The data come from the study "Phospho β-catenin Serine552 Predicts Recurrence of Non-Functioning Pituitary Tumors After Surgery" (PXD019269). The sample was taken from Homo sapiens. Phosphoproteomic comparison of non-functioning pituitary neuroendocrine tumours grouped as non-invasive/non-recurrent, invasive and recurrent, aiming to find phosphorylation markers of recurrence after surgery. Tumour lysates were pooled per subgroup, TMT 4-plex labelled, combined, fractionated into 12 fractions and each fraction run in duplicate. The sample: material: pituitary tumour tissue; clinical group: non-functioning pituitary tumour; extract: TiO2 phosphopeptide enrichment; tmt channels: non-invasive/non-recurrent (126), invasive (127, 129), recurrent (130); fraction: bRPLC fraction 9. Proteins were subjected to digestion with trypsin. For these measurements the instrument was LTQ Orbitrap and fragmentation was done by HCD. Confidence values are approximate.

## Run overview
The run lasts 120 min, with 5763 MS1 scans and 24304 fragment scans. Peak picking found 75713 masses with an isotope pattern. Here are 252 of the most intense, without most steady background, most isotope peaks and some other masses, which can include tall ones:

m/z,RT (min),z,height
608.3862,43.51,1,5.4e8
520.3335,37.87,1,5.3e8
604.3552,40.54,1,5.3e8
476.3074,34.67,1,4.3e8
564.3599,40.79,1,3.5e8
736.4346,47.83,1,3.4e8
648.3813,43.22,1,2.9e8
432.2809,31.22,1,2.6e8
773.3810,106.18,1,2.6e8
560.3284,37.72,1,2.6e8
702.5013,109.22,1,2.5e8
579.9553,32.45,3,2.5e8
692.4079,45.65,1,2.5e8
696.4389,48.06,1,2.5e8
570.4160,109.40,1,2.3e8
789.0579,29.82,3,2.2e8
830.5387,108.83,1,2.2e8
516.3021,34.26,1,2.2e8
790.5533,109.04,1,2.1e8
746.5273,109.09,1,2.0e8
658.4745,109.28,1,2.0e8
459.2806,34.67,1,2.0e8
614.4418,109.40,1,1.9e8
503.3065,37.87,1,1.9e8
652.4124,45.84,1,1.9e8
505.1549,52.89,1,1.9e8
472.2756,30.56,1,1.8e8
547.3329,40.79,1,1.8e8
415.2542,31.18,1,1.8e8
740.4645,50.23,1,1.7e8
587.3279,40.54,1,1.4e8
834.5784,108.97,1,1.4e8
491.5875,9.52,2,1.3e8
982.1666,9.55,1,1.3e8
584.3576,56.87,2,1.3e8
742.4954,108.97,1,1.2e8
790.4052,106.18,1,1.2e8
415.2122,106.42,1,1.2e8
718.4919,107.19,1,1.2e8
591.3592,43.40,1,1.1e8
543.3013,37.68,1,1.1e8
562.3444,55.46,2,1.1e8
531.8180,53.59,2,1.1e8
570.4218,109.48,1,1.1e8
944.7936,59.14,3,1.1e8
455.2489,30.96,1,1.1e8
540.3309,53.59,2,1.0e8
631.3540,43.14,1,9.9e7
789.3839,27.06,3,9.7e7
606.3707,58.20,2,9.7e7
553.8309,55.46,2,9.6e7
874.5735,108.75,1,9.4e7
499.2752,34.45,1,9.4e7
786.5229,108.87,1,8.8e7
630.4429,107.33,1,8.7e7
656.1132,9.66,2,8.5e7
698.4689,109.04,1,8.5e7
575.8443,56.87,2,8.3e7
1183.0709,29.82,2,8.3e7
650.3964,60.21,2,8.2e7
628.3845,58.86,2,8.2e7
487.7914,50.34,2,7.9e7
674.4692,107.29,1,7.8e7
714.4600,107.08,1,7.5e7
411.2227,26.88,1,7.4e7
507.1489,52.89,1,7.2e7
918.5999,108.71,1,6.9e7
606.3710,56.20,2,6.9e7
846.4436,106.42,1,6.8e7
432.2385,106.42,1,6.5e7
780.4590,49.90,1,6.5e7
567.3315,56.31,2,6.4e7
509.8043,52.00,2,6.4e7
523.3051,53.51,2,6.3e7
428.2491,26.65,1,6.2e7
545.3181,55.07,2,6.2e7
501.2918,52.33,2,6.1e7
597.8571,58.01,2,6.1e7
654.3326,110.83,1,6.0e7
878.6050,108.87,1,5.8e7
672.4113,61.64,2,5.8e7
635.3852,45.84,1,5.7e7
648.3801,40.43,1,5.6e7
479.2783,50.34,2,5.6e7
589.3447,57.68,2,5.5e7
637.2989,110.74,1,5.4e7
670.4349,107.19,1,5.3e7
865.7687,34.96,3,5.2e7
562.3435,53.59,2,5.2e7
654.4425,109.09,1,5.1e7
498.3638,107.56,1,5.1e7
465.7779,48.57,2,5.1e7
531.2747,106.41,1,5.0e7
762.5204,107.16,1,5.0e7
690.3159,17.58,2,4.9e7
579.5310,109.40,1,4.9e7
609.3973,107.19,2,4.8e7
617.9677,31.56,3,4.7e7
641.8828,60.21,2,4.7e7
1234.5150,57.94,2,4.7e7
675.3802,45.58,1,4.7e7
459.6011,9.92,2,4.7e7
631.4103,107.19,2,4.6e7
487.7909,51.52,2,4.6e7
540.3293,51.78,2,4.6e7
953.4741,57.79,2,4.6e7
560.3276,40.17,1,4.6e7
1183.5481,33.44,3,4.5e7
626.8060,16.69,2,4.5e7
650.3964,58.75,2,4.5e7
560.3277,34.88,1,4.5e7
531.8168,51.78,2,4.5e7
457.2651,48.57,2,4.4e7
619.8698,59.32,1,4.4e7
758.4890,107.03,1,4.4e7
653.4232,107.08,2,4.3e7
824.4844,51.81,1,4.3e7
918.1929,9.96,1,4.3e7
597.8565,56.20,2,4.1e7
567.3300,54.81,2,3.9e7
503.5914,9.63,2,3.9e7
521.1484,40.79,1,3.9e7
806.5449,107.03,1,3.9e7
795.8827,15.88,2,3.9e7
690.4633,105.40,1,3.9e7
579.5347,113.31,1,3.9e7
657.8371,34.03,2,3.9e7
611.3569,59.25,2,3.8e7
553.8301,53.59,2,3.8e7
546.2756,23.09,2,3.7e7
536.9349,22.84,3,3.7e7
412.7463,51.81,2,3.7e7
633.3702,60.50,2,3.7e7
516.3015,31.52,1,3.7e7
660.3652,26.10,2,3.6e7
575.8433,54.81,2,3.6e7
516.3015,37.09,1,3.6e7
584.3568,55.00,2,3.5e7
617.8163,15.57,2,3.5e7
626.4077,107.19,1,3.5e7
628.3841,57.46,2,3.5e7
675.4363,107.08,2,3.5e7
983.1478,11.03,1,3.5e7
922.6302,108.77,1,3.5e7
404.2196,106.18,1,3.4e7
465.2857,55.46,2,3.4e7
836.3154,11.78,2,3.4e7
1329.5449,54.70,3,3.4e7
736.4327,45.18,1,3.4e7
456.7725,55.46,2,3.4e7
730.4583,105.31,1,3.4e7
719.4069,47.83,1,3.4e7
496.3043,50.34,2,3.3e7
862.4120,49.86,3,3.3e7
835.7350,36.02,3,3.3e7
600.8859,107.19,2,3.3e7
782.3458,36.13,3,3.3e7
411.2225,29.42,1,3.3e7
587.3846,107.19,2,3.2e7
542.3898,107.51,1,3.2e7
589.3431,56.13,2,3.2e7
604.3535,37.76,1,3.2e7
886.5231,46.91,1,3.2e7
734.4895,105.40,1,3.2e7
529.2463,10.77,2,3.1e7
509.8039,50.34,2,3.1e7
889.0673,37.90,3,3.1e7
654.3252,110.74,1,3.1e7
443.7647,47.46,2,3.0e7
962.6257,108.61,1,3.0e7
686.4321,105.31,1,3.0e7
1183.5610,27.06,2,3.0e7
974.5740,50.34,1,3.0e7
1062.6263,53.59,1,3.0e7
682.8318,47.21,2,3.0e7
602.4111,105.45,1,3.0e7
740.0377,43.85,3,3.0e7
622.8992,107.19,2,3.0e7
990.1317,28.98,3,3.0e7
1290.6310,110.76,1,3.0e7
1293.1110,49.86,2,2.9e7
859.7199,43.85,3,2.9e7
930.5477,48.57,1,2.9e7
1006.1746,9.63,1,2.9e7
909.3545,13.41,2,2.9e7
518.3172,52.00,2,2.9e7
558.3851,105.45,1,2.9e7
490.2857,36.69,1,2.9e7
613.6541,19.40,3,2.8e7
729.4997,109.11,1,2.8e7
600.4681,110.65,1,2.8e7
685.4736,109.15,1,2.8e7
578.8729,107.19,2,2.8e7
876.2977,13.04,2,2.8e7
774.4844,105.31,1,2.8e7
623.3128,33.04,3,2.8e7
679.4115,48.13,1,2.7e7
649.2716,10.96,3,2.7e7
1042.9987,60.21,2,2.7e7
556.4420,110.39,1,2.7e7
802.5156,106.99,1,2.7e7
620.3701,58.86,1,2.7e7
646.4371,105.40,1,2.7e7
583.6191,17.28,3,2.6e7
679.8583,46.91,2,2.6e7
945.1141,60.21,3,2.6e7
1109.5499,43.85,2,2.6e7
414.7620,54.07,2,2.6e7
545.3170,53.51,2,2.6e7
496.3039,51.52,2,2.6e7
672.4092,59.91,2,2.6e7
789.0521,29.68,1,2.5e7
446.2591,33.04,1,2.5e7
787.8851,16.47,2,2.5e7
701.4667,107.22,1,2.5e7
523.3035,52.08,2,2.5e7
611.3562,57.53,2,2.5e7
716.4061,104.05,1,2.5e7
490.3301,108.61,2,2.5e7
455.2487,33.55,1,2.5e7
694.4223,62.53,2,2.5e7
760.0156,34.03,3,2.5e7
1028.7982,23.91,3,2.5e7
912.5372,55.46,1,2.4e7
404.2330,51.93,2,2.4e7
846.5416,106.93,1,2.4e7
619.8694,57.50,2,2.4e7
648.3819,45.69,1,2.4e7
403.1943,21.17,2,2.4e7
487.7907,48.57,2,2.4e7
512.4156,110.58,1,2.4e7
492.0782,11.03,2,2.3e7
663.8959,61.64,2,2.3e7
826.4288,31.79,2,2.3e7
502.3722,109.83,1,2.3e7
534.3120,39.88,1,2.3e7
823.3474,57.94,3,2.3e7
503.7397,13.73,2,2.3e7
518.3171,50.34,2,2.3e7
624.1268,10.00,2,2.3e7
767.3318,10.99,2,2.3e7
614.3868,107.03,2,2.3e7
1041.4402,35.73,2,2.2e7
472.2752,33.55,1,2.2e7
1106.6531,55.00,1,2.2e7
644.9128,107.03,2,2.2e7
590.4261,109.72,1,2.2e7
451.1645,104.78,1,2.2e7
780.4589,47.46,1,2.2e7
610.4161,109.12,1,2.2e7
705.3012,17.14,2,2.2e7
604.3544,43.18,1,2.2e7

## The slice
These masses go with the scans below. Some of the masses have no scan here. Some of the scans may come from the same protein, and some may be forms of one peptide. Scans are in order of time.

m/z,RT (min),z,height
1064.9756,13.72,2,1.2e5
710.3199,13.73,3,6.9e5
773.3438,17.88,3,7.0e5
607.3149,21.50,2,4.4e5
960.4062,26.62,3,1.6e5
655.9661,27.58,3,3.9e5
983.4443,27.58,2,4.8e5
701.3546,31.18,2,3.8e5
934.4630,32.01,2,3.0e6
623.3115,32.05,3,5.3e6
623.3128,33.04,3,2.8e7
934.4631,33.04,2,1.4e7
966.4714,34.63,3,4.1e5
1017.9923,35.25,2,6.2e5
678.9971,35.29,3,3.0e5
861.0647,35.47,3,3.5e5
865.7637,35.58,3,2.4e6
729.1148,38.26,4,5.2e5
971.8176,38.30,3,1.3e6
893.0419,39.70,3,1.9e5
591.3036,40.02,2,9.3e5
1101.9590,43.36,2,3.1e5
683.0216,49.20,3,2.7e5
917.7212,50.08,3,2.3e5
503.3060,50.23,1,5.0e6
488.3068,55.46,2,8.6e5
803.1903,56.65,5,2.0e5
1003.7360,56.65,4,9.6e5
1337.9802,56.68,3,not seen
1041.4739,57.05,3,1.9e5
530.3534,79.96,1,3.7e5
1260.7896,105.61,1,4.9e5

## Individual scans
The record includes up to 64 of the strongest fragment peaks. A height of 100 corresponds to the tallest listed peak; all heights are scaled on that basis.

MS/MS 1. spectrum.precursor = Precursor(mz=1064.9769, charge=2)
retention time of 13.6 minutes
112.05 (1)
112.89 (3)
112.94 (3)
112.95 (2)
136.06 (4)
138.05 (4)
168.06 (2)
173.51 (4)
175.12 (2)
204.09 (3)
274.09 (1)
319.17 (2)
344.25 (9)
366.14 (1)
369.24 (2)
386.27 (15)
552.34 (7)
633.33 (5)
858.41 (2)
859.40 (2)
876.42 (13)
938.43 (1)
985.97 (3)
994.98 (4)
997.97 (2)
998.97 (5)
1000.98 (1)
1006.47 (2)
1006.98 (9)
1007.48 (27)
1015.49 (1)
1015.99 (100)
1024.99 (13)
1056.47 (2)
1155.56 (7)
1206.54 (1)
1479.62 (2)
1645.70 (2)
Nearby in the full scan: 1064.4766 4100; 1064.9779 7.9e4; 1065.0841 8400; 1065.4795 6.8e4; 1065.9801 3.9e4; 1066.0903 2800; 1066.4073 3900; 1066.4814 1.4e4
What each peak is: y1 175.12, y3 319.17, b1 386.27, b3-H3PO4 552.34, y6 633.33, y8-H2O 858.41, y8-NH3 859.40, y8 876.42, parent-H3PO4^2 1015.99, parent-NH3^2 1056.47, b9-H3PO4 1155.56, y11 1206.54, y14 1479.62, y16-H3PO4 1645.70
Peptide call: [+229.1629]-RPS[+79.9663]GSEQSDNESVQSGR (prob. 85%); alternatively [+229.1629]-RPSGS[+79.9663]EQSDNESVQSGR (prob. 5%)
Protein: RNA polymerase-associated protein CTR9 homolog (CTR9, Q6PD62)

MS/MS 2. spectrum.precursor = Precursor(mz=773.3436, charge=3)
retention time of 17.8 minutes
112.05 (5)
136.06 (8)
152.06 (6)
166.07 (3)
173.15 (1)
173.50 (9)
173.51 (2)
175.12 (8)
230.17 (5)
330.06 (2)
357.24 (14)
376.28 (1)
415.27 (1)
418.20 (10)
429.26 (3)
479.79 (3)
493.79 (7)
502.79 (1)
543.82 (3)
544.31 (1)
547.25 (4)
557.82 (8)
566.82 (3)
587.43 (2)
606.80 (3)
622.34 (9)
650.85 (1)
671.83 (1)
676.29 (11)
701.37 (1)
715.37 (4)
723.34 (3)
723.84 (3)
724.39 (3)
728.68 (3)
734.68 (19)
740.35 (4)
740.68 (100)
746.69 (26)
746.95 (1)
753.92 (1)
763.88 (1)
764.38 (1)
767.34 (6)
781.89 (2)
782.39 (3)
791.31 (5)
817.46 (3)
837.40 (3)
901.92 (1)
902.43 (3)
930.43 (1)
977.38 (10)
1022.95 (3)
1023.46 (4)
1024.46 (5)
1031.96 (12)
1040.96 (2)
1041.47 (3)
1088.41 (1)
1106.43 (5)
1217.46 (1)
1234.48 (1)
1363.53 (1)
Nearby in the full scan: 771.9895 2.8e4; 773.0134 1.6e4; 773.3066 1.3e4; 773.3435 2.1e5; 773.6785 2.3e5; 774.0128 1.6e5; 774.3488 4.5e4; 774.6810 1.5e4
What each peak is: y1 175.12, whole tag 230.17, b3-H3PO4^2 357.24, y4 418.20, b5-H3PO4^2 429.26, b6-H3PO4^2 493.79, y5 547.25, b7-H3PO4^2 557.82, b1 587.43, b7^2 606.80, b8-H3PO4^2 622.34, b9-H3PO4^2 650.85, y6 676.29, b10-H3PO4^2 715.37, parent-H3PO4^3 740.68, parent-H2O^3 767.34, y7 791.31, b12-H3PO4^2 837.40, b13-H3PO4^2 901.92, b13-H3PO4^2 13C 902.43, b14-H3PO4^2 930.43, y9 977.38, b16-H3PO4^2 1023.46, y10-H2O 1088.41, y10 1106.43, y11-NH3 1217.46, y11 1234.48, y12 1363.53
Peptide call: [+229.1629]-K[+229.1629]GS[+79.9663]GSEQEGEDEEGGER (prob. 90%); alternatively [+229.1629]-K[+229.1629]GSGS[+79.9663]EQEGEDEEGGER (prob. 5%)
Protein: RNA polymerase-associated protein CTR9 homolog (CTR9, Q6PD62)

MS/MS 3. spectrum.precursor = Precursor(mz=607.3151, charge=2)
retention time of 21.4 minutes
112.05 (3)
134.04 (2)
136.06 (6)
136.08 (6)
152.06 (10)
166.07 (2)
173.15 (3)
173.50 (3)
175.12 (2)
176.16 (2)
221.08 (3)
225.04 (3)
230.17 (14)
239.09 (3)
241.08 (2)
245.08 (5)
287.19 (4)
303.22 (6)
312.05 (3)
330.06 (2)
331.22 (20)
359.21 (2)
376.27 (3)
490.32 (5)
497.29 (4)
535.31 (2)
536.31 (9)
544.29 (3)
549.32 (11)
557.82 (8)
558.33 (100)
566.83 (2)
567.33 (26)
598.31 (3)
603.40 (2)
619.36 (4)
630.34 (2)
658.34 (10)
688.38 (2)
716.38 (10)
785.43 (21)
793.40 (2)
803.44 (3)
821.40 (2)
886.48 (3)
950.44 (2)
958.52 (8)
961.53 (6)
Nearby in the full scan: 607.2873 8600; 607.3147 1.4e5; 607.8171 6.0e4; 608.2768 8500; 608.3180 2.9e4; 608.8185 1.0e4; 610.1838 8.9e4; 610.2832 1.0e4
What each peak is: whole tag 230.17, a1 303.22, b1 331.22, y1 376.27, y3 490.32, b3-H3PO4 497.29, parent-H3PO4^2 558.33, parent-H2O^2 598.31, y4 619.36, y5-H3PO4 688.38, y6-H3PO4 785.43
Peptide call: [+229.1629]-TPS[+79.9663]EGGK[+229.1629] (prob. 80%)
Protein: Peroxisomal multifunctional enzyme type 2 (HSD17B4, P51659), if the peptide is right

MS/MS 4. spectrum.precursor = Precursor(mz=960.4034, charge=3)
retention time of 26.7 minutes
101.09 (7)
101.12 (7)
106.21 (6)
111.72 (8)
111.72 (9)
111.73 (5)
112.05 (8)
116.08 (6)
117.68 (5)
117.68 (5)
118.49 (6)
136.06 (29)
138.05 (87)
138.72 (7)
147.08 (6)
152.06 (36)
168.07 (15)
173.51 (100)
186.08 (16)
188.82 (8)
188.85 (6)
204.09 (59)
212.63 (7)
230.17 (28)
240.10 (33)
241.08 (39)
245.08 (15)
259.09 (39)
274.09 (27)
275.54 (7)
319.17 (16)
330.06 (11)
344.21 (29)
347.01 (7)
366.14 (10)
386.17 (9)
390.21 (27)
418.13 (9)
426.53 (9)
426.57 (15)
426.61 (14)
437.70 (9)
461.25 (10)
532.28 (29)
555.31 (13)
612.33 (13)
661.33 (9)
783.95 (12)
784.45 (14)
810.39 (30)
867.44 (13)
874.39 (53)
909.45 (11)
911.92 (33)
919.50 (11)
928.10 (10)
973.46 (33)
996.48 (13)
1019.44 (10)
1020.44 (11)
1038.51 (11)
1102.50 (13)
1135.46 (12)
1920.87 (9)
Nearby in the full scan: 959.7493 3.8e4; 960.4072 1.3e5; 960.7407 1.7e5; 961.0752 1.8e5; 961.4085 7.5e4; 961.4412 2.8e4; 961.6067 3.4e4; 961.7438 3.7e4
What each peak is: whole tag 230.17, y3 319.17, b2 344.21, int(EQQ) 386.17, y4 390.21, y5 461.25, y6 532.28, b5 555.31, b6 612.33, y7 661.33, b8-CH4SO 810.39, b8 874.39, b9 973.46, y10 1019.44, y10 13C 1020.44, b10-CH4SO 1038.51, b10 1102.50
Peptide call: [+229.1629]-GGPGGGM[+15.9949]DVEQQEEEDNDEEAAAGSR (prob. 90%)
Protein: BLOC-1-related complex subunit 6 (BORCS6, Q96GS4)

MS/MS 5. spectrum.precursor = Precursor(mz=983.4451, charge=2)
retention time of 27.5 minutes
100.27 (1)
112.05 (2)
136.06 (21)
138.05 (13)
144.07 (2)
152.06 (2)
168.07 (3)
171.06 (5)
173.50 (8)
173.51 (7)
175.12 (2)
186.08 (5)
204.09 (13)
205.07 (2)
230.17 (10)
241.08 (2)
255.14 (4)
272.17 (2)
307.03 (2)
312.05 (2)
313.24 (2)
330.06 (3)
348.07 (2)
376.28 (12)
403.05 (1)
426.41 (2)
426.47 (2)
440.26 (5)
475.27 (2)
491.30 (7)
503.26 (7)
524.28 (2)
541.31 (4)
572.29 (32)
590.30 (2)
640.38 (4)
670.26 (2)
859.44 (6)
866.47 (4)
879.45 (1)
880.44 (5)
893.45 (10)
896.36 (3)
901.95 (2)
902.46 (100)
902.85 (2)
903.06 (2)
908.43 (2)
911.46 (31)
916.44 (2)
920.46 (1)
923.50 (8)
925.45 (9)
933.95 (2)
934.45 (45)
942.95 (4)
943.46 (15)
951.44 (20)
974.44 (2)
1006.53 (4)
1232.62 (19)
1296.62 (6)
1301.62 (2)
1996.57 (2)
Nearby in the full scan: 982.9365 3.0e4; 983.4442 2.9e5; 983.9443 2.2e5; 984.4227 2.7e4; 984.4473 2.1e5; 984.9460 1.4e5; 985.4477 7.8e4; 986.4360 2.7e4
What each peak is: y1 175.12, whole tag 230.17, y2-NH3 255.14, y2 272.17, y4 440.26, a3 475.27, b3 503.26, y5-NH3 524.28, y5 541.31, b4-H3PO4 572.29, y6 640.38, b4 670.26, y8 866.47, b6 896.36, y9 923.50, parent-H3PO4^2 934.45, parent-CH4SO^2 951.44, parent-H2O^2 974.44, y10-CH4SO 1006.53, y12-CH4SO 1232.62, y12 1296.62
Peptide call: [+229.1629]-GSES[+79.9663]PEM[+15.9949]GPEVTPAPR (prob. 99%)
Protein: DNA-binding protein RFX5 (RFX5, P48382)

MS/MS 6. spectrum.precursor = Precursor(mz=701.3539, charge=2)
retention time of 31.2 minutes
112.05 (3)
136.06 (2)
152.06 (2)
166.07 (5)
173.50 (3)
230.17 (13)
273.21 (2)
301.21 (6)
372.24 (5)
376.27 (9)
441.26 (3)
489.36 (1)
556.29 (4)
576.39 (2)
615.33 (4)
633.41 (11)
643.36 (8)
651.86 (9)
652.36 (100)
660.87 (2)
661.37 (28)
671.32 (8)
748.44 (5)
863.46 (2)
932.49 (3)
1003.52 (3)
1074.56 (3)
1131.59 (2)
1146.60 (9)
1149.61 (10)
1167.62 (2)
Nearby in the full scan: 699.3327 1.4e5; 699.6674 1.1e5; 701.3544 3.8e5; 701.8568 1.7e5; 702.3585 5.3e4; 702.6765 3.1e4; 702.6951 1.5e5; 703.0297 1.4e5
What each peak is: whole tag 230.17, a1 273.21, b1 301.21, b2 372.24, y1 376.27, b3-H3PO4 441.26, y2 489.36, b4-H3PO4 556.29, y3 576.39, y4 633.41, parent-H3PO4^2 652.36, b5-H3PO4 671.32, y5 748.44, y6 863.46, y7-H3PO4 932.49, y8-H3PO4 1003.52
Peptide call: [+229.1629]-AAS[+79.9663]DDGSLK[+229.1629] (prob. 99%)
Protein: Unconventional myosin-XVIIIa (MYO18A, Q92614)

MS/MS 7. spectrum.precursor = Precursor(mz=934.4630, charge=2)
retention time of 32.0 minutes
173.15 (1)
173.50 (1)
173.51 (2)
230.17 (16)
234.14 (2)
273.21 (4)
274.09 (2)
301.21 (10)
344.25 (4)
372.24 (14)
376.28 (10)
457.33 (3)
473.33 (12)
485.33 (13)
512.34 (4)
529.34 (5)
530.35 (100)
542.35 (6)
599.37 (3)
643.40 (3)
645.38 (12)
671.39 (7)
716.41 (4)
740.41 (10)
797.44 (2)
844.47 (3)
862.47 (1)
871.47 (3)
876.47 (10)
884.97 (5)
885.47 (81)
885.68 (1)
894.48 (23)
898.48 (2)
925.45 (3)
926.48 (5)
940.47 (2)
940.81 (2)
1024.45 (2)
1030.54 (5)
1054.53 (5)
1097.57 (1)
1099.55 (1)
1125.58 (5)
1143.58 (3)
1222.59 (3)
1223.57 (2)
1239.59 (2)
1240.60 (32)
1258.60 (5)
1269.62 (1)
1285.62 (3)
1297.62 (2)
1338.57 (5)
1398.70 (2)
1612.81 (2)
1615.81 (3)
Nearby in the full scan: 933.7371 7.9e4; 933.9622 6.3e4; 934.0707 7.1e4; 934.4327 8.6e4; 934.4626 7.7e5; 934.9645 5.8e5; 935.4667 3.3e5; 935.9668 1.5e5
What each peak is: whole tag 230.17, a1 273.21, b1 301.21, a2 344.25, b2 372.24, y1 376.28, a3 457.33, y2 473.33, b3 485.33, y3-H2O 512.34, y3 530.35, b4 542.35, a5 643.40, y4 645.38, b5 671.39, y5 716.41, b6-H3PO4 740.41, b7-H3PO4 797.44, y6 844.47, parent-H3PO4^2 885.47, parent-H2O^2 925.45, b8-H3PO4 926.48, b8 1024.45, y8 1030.54, b9-H3PO4 1054.53, y9-H3PO4 1099.55, b10-H3PO4 1125.58, b11-H3PO4 1240.60, y11-H3PO4 1285.62, b12-H3PO4 1297.62, b11 1338.57, y12-H3PO4 1398.70
Peptide call: [+229.1629]-AALGES[+79.9663]GEQADGPK[+229.1629] (prob. 99%)
Protein: Receptor-type tyrosine-protein phosphatase N2 (PTPRN2, Q92932)

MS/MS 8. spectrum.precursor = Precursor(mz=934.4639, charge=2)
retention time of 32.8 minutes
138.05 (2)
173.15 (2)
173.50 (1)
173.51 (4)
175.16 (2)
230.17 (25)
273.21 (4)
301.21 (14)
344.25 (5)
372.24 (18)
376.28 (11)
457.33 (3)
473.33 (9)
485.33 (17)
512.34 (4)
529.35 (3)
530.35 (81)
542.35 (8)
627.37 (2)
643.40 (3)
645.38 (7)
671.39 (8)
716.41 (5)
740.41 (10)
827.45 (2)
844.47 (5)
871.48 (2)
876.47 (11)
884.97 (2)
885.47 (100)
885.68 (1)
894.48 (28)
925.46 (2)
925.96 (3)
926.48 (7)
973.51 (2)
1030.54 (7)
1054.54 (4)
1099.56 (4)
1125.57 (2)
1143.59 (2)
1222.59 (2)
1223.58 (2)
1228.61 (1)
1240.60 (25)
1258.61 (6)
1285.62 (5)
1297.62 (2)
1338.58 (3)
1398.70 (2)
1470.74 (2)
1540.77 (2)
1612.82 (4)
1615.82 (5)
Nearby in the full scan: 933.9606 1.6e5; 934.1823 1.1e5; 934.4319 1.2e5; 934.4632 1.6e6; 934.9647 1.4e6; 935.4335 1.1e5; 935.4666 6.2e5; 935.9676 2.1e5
Same precursor as scan 7. Recurring here: that scan's b11, y1, y2, y3, y4, y5, y6 and y8.
What each peak is: whole tag 230.17, a1 273.21, b1 301.21, a2 344.25, b2 372.24, y1 376.28, a3 457.33, y2 473.33, b3 485.33, y3-H2O 512.34, y3 530.35, b4 542.35, y4-H2O 627.37, a5 643.40, y4 645.38, b5 671.39, y5 716.41, b6-H3PO4 740.41, y6-NH3 827.45, y6 844.47, parent-H3PO4^2 885.47, parent-H2O^2 925.46, parent-NH3^2 925.96, b8-H3PO4 926.48, y7 973.51, y8 1030.54, b9-H3PO4 1054.54, y9-H3PO4 1099.56, b10-H3PO4 1125.57, y10-H3PO4 1228.61, b11-H3PO4 1240.60, y11-H3PO4 1285.62, b12-H3PO4 1297.62, b11 1338.58, y12-H3PO4 1398.70
Peptide call: [+229.1629]-AALGES[+79.9663]GEQADGPK[+229.1629] (prob. 99%)
Protein: Receptor-type tyrosine-protein phosphatase N2 (PTPRN2, Q92932)

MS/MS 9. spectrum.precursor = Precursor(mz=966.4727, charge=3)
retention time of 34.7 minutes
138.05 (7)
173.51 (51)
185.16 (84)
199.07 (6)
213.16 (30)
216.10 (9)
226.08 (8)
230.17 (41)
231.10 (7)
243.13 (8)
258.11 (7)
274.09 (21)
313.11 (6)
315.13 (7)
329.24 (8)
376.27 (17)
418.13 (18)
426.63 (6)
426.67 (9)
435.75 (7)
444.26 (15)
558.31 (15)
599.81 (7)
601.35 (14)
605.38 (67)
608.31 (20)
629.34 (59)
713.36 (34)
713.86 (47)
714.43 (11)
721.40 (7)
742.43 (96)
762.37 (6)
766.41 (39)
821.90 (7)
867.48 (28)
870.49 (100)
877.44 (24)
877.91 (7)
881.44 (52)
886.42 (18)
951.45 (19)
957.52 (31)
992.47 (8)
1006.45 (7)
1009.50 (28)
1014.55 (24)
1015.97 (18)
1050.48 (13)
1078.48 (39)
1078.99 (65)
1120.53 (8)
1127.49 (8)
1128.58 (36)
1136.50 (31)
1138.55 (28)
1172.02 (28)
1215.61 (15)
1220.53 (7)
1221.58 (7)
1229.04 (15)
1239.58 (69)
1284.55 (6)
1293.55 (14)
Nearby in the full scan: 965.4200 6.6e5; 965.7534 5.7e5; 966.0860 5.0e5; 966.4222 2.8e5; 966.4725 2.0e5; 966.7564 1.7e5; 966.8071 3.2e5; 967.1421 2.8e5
What each peak is: int(QS) 216.10, whole tag 230.17, int(TE) 231.10, int(QE) 258.11, b1 329.24, b2 444.26, b3 558.31, a4 601.35, b4 629.34, b5 742.43, y5 766.41, b6 870.49, y6 881.44, b7 957.52, y7-NH3 992.47, y7 1009.50, b8 1014.55, y18^2 1078.48, y18^2 13C 1078.99, y8-H2O 1120.53, b9 1128.58, y8 1138.55, b10 1215.61, y9-H2O 1221.58, y9 1239.58
Peptide call: [+229.1629]-VDNALQSGNSQESVTEQDSK[+229.1629]DST (prob. 99%)
Protein: Immunoglobulin kappa constant (IGKC, P01834) (or a close relative)

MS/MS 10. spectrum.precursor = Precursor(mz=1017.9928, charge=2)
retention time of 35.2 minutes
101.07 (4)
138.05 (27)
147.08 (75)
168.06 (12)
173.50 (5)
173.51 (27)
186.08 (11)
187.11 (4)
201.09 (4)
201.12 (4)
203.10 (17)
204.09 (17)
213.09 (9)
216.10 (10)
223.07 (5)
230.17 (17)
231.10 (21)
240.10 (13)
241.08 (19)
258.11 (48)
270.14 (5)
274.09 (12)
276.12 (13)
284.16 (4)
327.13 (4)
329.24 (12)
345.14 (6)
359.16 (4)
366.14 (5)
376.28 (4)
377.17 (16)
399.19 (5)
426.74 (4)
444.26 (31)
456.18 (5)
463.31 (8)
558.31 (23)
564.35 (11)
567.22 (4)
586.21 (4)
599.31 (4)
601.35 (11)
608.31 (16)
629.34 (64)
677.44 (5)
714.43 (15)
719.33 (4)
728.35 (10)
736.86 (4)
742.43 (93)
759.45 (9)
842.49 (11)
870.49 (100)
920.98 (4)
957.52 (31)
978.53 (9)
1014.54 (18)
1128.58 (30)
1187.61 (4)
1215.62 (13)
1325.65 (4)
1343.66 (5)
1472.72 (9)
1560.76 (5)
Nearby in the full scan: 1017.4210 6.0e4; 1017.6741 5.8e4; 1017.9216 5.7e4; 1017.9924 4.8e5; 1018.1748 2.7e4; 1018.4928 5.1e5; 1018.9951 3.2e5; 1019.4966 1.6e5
Compared with scan 9, the neutral mass is about 862.43 Da lighter. Recurring here: that scan's b3, b4, b5, b6, b7, b8, b9 and b10. Shifted by that mass: that scan's y7 to 147.08 (y1 here), y8 to 276.12 (y2 here), y9 to 377.17 (y3 here).
What each peak is: immonium Q 101.07, y1 147.08, int(SV) 187.11, int(VT) 201.12, int(TE-CO) 203.10, int(TE-H2O) 213.09, int(QS) 216.10, whole tag 230.17, int(TE) 231.10, y2-H2O 258.11, y2 276.12, int(SQE-H2O) 327.13, b1 329.24, int(SQE) 345.14, y3-H2O 359.16, y3 377.17, b2 444.26, b3 558.31, a4 601.35, b4 629.34, a5 714.43, b5 742.43, a6 842.49, b6 870.49, b7 957.52, b8 1014.54, b9 1128.58, a10 1187.61, b10 1215.62, b11-H2O 1325.65, b12 1472.72
Peptide call: [+229.1629]-VDNALQSGNSQESVTEQ (prob. 99%)
Protein: Immunoglobulin kappa constant (IGKC, P01834) (or a close relative)

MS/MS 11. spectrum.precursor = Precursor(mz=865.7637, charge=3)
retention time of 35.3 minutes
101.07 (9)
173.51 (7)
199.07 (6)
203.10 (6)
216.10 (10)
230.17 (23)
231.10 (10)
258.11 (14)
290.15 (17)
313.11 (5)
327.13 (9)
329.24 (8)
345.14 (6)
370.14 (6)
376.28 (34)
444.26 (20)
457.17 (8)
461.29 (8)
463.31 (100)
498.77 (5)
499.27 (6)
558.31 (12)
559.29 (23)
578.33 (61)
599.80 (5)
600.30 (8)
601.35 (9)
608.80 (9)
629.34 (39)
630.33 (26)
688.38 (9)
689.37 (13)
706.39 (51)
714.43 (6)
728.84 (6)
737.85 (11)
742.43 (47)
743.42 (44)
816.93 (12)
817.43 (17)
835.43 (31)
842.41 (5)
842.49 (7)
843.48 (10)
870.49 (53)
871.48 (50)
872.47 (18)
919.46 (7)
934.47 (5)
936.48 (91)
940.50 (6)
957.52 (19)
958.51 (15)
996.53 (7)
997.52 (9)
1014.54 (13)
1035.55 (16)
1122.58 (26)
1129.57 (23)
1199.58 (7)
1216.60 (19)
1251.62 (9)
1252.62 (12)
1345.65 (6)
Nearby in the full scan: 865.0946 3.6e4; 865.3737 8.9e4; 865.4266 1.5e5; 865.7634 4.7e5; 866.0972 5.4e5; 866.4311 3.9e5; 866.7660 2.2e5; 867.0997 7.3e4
Against scan 9, this peptide measures about 302.13 Da lighter. Recurring here: scan 9's b1, b2, b3, b4, b5, b6, b7 and b8.
What each peak is: immonium Q 101.07, int(TE-CO) 203.10, int(QS) 216.10, whole tag 230.17, int(TE) 231.10, int(QE) 258.11, int(SQE-H2O) 327.13, b1 329.24, int(SQE) 345.14, y1 376.28, b2 444.26, y2 463.31, b3 558.31, y3 578.33, a4 601.35, b4 629.34, y4-H2O 688.38, y4-NH3 689.37, y4 706.39, a5 714.43, b5 742.43, y5-H2O 817.43, y5 835.43, a6 842.49, b6 870.49, y6-NH3 919.46, y6 936.48, b7-NH3 940.50, b7 957.52, b8-H2O 996.53, b8-NH3 997.52, b8 1014.54, y7 1035.55, y8 1122.58, b9 1129.57, b10-NH3 1199.58, b10 1216.60, y9 1251.62, y9 13C 1252.62
Peptide call: [+229.1629]-VDNALQSGN[+0.9840]SQESVTEQDSK[+229.1629] (prob. 98%)
Protein: Immunoglobulin kappa constant (IGKC, P01834) (or a close relative)

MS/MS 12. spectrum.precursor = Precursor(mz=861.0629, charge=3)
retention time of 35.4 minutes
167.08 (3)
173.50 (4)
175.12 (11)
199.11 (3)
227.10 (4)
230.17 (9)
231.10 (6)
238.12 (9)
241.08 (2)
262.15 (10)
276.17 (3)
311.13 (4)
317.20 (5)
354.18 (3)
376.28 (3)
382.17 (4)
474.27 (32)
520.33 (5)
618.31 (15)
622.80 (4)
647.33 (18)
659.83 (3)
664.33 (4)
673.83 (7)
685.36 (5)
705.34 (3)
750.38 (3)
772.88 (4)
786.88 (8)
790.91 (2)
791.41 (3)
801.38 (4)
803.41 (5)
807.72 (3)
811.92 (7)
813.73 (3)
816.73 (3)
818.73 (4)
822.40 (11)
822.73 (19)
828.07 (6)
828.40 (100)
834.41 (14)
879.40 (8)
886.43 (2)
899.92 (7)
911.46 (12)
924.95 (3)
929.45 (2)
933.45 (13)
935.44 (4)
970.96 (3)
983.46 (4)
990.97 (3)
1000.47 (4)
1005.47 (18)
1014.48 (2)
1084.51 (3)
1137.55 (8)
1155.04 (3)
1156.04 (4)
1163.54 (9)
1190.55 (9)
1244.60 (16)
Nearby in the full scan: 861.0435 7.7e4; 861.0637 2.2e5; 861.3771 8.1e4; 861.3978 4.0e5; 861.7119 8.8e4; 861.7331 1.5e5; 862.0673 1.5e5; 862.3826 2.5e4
What each peak is: y1 175.12, int(PT) 199.11, int(PE) 227.10, whole tag 230.17, y2 276.17, b1 317.20, y4 474.27, b3 618.31, y12-H3PO4^2 647.33, b10^2 673.83, y7-H3PO4 685.36, b4 705.34, b12^2 786.88, parent-H3PO4^3 828.40, b6 879.40, b14^2 899.92, y9-H3PO4 911.46, y18-H3PO4^2 933.45, b15^2 935.44, b16^2 970.96, y19-H3PO4^2 990.97, b17-H3PO4^2 1005.47, y11-H3PO4 1137.55, b9 1190.55
Peptide call: [+229.1629]-SWDSSSPVDRPEPEAAS[+79.9663]PTTR (prob. 99%)
Protein: Zinc finger C3HC-type protein 1 (ZC3HC1, Q86WB0)

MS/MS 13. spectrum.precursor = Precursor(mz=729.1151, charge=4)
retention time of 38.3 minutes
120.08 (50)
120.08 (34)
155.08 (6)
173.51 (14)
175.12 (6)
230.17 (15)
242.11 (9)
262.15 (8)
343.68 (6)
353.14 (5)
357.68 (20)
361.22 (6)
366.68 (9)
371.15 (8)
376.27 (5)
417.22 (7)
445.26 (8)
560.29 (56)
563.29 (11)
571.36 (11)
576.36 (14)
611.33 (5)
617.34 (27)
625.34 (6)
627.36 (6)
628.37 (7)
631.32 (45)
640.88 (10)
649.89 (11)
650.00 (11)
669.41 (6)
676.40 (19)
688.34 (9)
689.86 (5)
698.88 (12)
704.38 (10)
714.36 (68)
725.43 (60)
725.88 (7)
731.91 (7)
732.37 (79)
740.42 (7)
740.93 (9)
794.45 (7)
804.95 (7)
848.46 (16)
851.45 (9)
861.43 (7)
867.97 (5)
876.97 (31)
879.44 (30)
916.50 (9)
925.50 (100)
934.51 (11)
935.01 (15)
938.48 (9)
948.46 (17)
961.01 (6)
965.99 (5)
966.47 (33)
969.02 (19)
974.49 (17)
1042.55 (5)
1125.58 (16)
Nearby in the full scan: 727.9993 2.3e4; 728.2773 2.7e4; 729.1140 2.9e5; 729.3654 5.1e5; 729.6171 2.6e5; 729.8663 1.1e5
What each peak is: immonium F 120.08, y1 175.12, y2 262.15, y3 361.22, int(PGSE) 371.15, b2 445.26, b3 560.29, y5 571.36, y9-H3PO4^2 576.36, y6 628.37, b4 631.32, y10-H3PO4^2 640.88, y16^3 650.00, y11-H3PO4^2 676.40, y10^2 689.86, a5 704.38, b5-H2O 714.36, y7 725.43, b5 732.37, y12-H3PO4^2 740.42, y12-H3PO4^2 13C 740.93, y8-H3PO4 794.45, y13-H3PO4^2 804.95, y14-H3PO4^2 848.46, a6 851.45, b6-H2O 861.43, y15-H3PO4^2 876.97, b6 879.44, y16-H3PO4^2 925.50, a7 938.48, b7-H2O 948.46, y16-NH3^2 965.99, b7 966.47, y17-H3PO4^2 969.02, y16^2 974.49, y18-H3PO4^2 1042.55
Peptide call: [+229.1629]-SQDATFSPGSEQAEK[+229.1629]S[+79.9663]PGPIVSR (prob. 99%)
Protein: Zinc finger C3HC-type protein 1 (ZC3HC1, Q86WB0)

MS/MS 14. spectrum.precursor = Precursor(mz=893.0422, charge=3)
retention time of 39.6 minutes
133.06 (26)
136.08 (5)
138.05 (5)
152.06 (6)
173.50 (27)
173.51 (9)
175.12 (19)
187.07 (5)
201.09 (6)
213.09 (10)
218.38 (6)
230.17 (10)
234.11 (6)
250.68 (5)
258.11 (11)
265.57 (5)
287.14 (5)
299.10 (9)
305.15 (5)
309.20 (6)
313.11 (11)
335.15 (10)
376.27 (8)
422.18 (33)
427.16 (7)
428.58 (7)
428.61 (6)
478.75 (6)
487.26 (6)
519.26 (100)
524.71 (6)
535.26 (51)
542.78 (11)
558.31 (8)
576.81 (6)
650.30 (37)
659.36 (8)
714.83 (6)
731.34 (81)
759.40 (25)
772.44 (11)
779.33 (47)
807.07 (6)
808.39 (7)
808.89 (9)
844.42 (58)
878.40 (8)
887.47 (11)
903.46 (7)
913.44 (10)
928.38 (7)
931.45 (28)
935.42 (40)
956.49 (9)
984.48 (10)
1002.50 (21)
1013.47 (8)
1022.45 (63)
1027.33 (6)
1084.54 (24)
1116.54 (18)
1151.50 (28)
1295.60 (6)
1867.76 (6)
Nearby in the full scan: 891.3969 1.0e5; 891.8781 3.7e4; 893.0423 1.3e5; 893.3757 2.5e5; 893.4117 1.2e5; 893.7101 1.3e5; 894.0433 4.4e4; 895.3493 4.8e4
What each peak is: y1 175.12, int(DP) 213.09, whole tag 230.17, int(QE) 258.11, y2 335.15, y3 422.18, b3 519.26, y4 535.26, y5 650.30, b5 731.34, y6 779.33, b6 844.42, y7 878.40, a7 903.46, b7-H2O 913.44, b7 931.45, y8 935.42, b8-H2O 984.48, b8 1002.50, y9 1022.45, b9 1116.54, y10 1151.50
Peptide call: [+229.1629]-SSDPDLSANS[+79.9663]DQESGVEDLSC[+57.0215]R (prob. 99%)
Protein: Phosphatidylinositol-3-phosphate phosphatase MTMR7 (MTMR7, Q9Y216)

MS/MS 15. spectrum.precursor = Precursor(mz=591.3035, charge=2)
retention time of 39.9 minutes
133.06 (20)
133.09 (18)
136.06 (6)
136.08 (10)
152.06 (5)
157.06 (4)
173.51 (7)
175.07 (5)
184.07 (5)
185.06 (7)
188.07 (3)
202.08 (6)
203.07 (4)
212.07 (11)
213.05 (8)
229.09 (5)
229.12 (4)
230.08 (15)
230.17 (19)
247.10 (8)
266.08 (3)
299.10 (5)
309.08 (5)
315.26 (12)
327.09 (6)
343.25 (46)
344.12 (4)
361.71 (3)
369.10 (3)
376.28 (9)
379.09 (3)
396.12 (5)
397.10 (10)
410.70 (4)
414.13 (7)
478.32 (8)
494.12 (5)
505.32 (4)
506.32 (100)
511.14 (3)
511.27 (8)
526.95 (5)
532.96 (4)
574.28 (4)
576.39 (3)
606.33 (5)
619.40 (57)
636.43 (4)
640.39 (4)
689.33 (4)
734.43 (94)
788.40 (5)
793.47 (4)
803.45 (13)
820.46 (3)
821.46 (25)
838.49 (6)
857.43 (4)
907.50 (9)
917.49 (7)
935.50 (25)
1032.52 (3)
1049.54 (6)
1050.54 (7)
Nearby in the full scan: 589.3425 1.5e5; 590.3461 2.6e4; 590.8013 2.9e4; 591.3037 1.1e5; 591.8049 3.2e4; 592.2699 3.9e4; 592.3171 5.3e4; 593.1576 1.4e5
What each peak is: y1 133.06, immonium Y 136.08, int(DS-CO) 175.07, int(SN-H2O) 184.07, int(DS-H2O) 185.06, int(SN) 202.08, int(DS) 203.07, y2-H2O 229.09, int(ID) 229.12, y2-NH3 230.08, whole tag 230.17, y2 247.10, a1 315.26, b1 343.25, y3-NH3 344.12, a2 478.32, b2 506.32, b3 619.40, b4 734.43, a5 793.47, b5-H2O 803.45, b5 821.46, a6 907.50, b6-H2O 917.49, b6 935.50, b7-NH3 1032.52, b7 1049.54
Peptide call: [+229.1629]-IYIDSNNN (prob. 99%)
Protein: Clathrin heavy chain 1 (CLTC, Q00610)

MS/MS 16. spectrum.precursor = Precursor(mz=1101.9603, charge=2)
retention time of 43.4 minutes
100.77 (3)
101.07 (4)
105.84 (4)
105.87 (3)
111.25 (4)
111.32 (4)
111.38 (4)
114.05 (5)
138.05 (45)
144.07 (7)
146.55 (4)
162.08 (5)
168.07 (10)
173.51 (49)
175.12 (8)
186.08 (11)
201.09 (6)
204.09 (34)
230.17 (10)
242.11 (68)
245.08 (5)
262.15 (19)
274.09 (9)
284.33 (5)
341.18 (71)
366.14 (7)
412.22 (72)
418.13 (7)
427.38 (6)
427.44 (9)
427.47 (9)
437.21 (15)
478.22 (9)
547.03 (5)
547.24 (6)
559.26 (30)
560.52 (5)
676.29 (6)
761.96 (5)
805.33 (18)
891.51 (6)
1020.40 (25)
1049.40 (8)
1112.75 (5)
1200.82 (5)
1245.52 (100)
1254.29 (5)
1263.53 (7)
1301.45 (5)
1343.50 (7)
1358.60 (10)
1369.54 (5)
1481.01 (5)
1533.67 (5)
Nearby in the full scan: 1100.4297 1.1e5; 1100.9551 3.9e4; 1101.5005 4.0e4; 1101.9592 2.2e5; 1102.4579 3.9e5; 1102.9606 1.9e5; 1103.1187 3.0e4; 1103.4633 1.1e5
What each peak is: immonium Q 101.07, b1 114.05, y1 175.12, b2 242.11, int(ED) 245.08, y2 262.15, b3 341.18, b4 412.22, y4 478.22, y5-H3PO4 547.24, b5 559.26, y6-H3PO4 676.29, y7-H3PO4 805.33, y9-H3PO4 1049.40, y11-H3PO4 1245.52, y11 1343.50, y12-H3PO4 1358.60
Peptide call: [+42.0106]-AQVAM[+15.9949]STLPVEDEES[+79.9663]SESR (prob. 95%)
Protein: General transcription factor II-I (GTF2I, P78347)

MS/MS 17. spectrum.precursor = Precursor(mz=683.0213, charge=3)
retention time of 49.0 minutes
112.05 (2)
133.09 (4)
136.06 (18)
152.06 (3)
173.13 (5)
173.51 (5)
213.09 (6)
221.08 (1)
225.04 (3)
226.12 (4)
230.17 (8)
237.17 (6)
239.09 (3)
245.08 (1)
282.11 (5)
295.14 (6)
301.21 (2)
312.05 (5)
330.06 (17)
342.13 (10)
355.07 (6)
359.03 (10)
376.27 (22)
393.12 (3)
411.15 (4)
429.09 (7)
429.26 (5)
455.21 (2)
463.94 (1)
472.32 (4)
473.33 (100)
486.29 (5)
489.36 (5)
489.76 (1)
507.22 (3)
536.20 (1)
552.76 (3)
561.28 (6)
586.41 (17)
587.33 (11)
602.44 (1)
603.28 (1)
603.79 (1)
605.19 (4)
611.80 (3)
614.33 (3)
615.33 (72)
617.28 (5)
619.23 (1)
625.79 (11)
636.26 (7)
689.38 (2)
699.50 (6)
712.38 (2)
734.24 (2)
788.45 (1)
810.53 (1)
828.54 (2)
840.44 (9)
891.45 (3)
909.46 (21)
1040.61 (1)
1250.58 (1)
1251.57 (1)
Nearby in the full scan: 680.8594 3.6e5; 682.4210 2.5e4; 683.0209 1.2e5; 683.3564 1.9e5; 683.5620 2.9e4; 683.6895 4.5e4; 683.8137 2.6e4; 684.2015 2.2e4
What each peak is: int(PD) 213.09, int(PQ) 226.12, whole tag 230.17, y2^2 237.17, int(DE) 245.08, b1 301.21, int(PDE) 342.13, y1 376.27, int(PQS[+79.9663]) 393.12, b3 429.26, int(PDEL) 455.21, y2 473.33, b4 486.29, y3 586.41, a5 587.33, int(PQS[+79.9663]PD) 605.19, b5 615.33, y4 699.50, b6 712.38, int(PQS[+79.9663]PDE) 734.24, y5-H2O 810.53, y5 828.54, b7 840.44, b8-H3PO4 909.46, y7 1040.61, b11-H3PO4 1250.58
Peptide call: [+229.1629]-AGAGEPQS[+79.9663]PDELLPK[+229.1629] (prob. 99%)
Protein: Mitochondrial import receptor subunit TOM22 homolog (TOMM22, Q9NS69)

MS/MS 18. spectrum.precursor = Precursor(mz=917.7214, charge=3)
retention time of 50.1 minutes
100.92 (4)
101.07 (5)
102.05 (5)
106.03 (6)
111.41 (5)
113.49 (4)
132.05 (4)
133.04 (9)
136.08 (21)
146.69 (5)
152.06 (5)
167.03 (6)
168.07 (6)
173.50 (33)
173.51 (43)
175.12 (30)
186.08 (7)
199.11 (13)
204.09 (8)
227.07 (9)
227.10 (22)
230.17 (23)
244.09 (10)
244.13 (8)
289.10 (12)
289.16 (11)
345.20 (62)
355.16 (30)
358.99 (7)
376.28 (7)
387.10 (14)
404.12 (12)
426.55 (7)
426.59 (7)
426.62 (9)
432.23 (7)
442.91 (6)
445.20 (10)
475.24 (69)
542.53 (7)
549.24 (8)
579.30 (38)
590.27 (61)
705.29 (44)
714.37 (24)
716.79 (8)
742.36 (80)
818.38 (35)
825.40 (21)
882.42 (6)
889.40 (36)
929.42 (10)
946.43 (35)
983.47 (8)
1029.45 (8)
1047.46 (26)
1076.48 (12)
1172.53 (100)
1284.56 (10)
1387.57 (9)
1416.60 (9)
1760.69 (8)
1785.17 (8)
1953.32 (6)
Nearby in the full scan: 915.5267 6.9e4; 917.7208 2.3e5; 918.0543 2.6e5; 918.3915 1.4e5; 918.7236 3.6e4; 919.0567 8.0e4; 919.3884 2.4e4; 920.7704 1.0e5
What each peak is: immonium Q 101.07, immonium E 102.05, immonium C(cam) 133.04, immonium Y 136.08, y1 175.12, int(EP-CO) 199.11, int(EP) 227.10, whole tag 230.17, int(QD) 244.09, int(C[+57.0215]Q) 289.10, y2 289.16, b1 345.20, int(PEQ) 355.16, int(C[+57.0215]QD) 404.12, b2 432.23, y3 475.24, b3 579.30, y4 590.27, y5 705.29, a4 714.37, b4 742.36, y6 818.38, b5-CH4SO 825.40, b6-CH4SO 882.42, b5 889.40, b7-CH4SO 983.47, b7-H2O 1029.45, b7 1047.46, y9 1172.53, y11 1416.60
Peptide call: [+229.1629]-N[+0.9840]SFYM[+15.9949]GTC[+57.0215]QDEPEQLDDWNR (prob. 99%)
Protein: Nuclear mitotic apparatus protein 1 (NUMA1, Q14980)

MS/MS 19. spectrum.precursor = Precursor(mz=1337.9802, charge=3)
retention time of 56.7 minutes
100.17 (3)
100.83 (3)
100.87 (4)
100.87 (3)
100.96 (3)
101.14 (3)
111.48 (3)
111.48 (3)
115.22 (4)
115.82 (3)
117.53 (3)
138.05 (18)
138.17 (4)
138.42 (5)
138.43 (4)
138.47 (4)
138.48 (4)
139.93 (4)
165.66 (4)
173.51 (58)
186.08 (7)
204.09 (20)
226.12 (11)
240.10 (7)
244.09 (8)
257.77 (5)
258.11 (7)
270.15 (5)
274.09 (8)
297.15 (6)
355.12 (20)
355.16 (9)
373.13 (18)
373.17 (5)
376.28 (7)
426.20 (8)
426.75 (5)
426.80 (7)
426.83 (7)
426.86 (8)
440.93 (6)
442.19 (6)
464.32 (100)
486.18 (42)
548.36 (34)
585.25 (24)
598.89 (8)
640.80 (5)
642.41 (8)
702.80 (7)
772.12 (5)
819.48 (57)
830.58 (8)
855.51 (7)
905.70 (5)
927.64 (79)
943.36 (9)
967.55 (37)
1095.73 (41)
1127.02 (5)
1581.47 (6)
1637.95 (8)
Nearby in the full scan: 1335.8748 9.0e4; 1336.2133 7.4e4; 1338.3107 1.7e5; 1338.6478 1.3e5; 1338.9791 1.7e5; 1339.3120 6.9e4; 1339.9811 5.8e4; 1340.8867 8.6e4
What each peak is: int(PQ) 226.12, int(EQ-H2O) 240.10, int(QD) 244.09, int(EQ) 258.11, int(PQA) 297.15, int(EQD-H2O) 355.12, int(EPQ) 355.16, int(EQD) 373.13, y1 376.28, int(EPQA) 426.20, int(PQES) 442.19, y4^2 464.32, b4 486.18, y6^2 548.36, b5 585.25, y7^2 598.89, y8^2 642.41, y11^2 819.48, y3 830.58, y4 927.64, b8 943.36, y14^2 967.55, y6 1095.73, y11 1637.95
Peptide call: [+42.0106]-AEQDVENDLLDYDEEEEPQAPQESTPAPPK[+229.1629]K[+229.1629] (prob. 90%)
Protein: ATP-dependent RNA helicase DDX39A (DDX39A, O00148)

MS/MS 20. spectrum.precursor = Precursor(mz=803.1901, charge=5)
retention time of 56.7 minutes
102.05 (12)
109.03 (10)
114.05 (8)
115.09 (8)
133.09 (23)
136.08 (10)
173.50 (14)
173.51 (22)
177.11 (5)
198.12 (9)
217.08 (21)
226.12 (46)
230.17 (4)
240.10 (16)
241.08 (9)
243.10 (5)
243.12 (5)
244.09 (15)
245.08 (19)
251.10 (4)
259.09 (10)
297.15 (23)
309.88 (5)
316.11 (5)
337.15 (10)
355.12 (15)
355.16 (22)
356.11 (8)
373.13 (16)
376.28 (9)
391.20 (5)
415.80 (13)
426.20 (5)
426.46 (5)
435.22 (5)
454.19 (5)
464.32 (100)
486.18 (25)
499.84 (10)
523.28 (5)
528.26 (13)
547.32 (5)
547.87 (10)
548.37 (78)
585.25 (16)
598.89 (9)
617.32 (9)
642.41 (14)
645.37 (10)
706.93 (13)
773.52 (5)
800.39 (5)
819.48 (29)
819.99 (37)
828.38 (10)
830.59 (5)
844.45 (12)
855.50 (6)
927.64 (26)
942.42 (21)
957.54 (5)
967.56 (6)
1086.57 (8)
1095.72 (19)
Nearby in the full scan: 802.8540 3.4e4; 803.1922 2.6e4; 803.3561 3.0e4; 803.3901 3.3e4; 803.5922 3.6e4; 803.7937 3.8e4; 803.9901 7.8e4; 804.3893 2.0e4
The same neutral mass as scan 19, in a different charge state and at about the same time. Recurring here: scan 19's y4, y4^2, y6, y6^2, y7^2, y8^2, y11^2 and y14^2.
What each peak is: immonium E 102.05, b1 114.05, immonium Y 136.08, int(PQ-CO) 198.12, int(ES) 217.08, int(PQ) 226.12, whole tag 230.17, int(EE-H2O) 241.08, b2 243.10, int(QD) 244.09, int(DE) 245.08, int(EE) 259.09, int(PQA) 297.15, y4^3 309.88, int(EPQ-H2O) 337.15, int(EQD-H2O) 355.12, int(EPQ) 355.16, int(EQD) 373.13, y1 376.28, y3^2 415.80, int(EPQA) 426.20, y4^2 464.32, b4 486.18, y5^2 499.84, y6^2 548.37, b5 585.25, y7^2 598.89, y8^2 642.41, y14^3 645.37, y9^2 706.93, y11^2 819.48, y11^2 13C 819.99, y3 830.59, y4 927.64, y14^2 967.56, y6 1095.72
Peptide call: [+42.0106]-AEQDVENDLLDYDEEEEPQAPQESTPAPPK[+229.1629]K[+229.1629] (prob. 90%)
Protein: ATP-dependent RNA helicase DDX39A (DDX39A, O00148)

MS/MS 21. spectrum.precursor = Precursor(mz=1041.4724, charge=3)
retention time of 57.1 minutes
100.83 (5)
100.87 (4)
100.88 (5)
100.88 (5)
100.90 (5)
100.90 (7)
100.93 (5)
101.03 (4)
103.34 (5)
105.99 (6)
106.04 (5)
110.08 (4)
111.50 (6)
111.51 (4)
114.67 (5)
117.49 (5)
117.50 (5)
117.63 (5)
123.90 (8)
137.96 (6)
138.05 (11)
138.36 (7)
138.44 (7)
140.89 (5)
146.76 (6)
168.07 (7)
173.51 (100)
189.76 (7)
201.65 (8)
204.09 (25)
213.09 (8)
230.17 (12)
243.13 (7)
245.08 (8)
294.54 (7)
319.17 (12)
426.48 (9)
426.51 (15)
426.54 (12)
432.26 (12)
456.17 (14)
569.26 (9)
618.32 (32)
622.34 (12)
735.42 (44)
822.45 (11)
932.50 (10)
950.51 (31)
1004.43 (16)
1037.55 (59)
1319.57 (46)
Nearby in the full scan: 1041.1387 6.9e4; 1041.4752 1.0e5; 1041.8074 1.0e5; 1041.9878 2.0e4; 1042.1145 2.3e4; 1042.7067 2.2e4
What each peak is: int(PD) 213.09, whole tag 230.17, int(EL) 243.13, int(DE) 245.08, y3 319.17, y4 432.26, int(PDEN) 456.17, int(PDENL) 569.26, y6 618.32, b4 622.34, b5 735.42, b6 822.45, b7-H2O 932.50, b7 950.51, y10-H3PO4 1004.43, b8 1037.55, y13-H3PO4 1319.57
Peptide call: [+229.1629]-GYTALSQSPDENLVSLDS[+79.9663]DSDGELGSR at M+1 (prob. 50%); alternatively [+229.1629]-GYTALSQSPDENLVSLDSDS[+79.9663]DGELGSR at M+1 (prob. 40%)
Protein: Protein FAM219B (FAM219B, Q5XKK7)

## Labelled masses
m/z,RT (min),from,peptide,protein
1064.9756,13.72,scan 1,[+229.1629]-RPS[+79.9663]GSEQSDNESVQSGR (site uncertain),CTR9
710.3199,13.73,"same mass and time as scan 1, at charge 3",[+229.1629]-RPS[+79.9663]GSEQSDNESVQSGR (site uncertain),CTR9
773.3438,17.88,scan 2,[+229.1629]-K[+229.1629]GS[+79.9663]GSEQEGEDEEGGER (site uncertain),CTR9
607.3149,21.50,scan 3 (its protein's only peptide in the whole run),[+229.1629]-TPS[+79.9663]EGGK[+229.1629] (uncertain),"HSD17B4, if the peptide is right (rests on one peptide)"
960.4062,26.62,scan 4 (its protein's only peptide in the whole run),[+229.1629]-GGPGGGM[+15.9949]DVEQQEEEDNDEEAAAGSR,BORCS6 (rests on one peptide)
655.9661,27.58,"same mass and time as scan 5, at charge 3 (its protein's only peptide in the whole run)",[+229.1629]-GSES[+79.9663]PEM[+15.9949]GPEVTPAPR,RFX5 (rests on one peptide)
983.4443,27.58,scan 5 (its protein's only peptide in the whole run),[+229.1629]-GSES[+79.9663]PEM[+15.9949]GPEVTPAPR,RFX5 (rests on one peptide)
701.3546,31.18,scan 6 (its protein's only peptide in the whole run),[+229.1629]-AAS[+79.9663]DDGSLK[+229.1629],MYO18A (rests on one peptide)
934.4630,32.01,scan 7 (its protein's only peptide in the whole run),[+229.1629]-AALGES[+79.9663]GEQADGPK[+229.1629],PTPRN2 (rests on one peptide)
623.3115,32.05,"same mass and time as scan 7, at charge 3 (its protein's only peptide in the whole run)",[+229.1629]-AALGES[+79.9663]GEQADGPK[+229.1629],PTPRN2 (rests on one peptide)
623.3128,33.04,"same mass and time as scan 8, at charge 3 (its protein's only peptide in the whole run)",[+229.1629]-AALGES[+79.9663]GEQADGPK[+229.1629],PTPRN2 (rests on one peptide)
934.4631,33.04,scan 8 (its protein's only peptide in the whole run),[+229.1629]-AALGES[+79.9663]GEQADGPK[+229.1629],PTPRN2 (rests on one peptide)
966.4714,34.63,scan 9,[+229.1629]-VDNALQSGNSQESVTEQDSK[+229.1629]DST,IGKC (or a close relative)
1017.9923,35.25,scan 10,[+229.1629]-VDNALQSGNSQESVTEQ,IGKC (or a close relative)
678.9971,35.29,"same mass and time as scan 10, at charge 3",[+229.1629]-VDNALQSGNSQESVTEQ,IGKC (or a close relative)
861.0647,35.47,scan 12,[+229.1629]-SWDSSSPVDRPEPEAAS[+79.9663]PTTR,ZC3HC1
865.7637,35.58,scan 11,[+229.1629]-VDNALQSGN[+0.9840]SQESVTEQDSK[+229.1629],IGKC (or a close relative)
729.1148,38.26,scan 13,[+229.1629]-SQDATFSPGSEQAEK[+229.1629]S[+79.9663]PGPIVSR,ZC3HC1
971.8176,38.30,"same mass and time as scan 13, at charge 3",[+229.1629]-SQDATFSPGSEQAEK[+229.1629]S[+79.9663]PGPIVSR,ZC3HC1
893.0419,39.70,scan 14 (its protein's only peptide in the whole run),[+229.1629]-SSDPDLSANS[+79.9663]DQESGVEDLSC[+57.0215]R,MTMR7 (rests on one peptide)
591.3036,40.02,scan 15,[+229.1629]-IYIDSNNN,CLTC
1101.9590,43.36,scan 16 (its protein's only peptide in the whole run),[+42.0106]-AQVAM[+15.9949]STLPVEDEES[+79.9663]SESR,GTF2I (rests on one peptide)
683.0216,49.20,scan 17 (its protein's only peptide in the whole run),[+229.1629]-AGAGEPQS[+79.9663]PDELLPK[+229.1629],TOMM22 (rests on one peptide)
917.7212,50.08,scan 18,[+229.1629]-N[+0.9840]SFYM[+15.9949]GTC[+57.0215]QDEPEQLDDWNR,NUMA1
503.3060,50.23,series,"likely a PEG-type polymer or detergent, one of a series with steps of C2H4O",-
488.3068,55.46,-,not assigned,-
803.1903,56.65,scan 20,[+42.0106]-AEQDVENDLLDYDEEEEPQAPQESTPAPPK[+229.1629]K[+229.1629],DDX39A
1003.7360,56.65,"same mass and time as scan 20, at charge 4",[+42.0106]-AEQDVENDLLDYDEEEEPQAPQESTPAPPK[+229.1629]K[+229.1629],DDX39A
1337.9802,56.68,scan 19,[+42.0106]-AEQDVENDLLDYDEEEEPQAPQESTPAPPK[+229.1629]K[+229.1629],DDX39A
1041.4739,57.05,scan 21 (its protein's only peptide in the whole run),[+229.1629]-GYTALSQSPDENLVSLDS[+79.9663]DSDGELGSR at M+1 (site uncertain),FAM219B (rests on one peptide)
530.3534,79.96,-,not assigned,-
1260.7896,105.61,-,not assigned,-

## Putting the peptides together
- Scans 1 and 2: 2 peptides of RNA polymerase-associated protein CTR9 homolog (CTR9, Q6PD62). These scans cover residues 939-955 and 1095-1111 of its 1173 residues.
- Scans 9, 10 and 11: 3 peptides of Immunoglobulin kappa constant (IGKC, P01834). These scans cover residues 43-65 of its 107 residues. Each could also come from a close relative.
- Scans 12 and 13: 2 peptides of Zinc finger C3HC-type protein 1 (ZC3HC1, Q86WB0). These scans cover residues 329-351 and 354-374 of its 502 residues.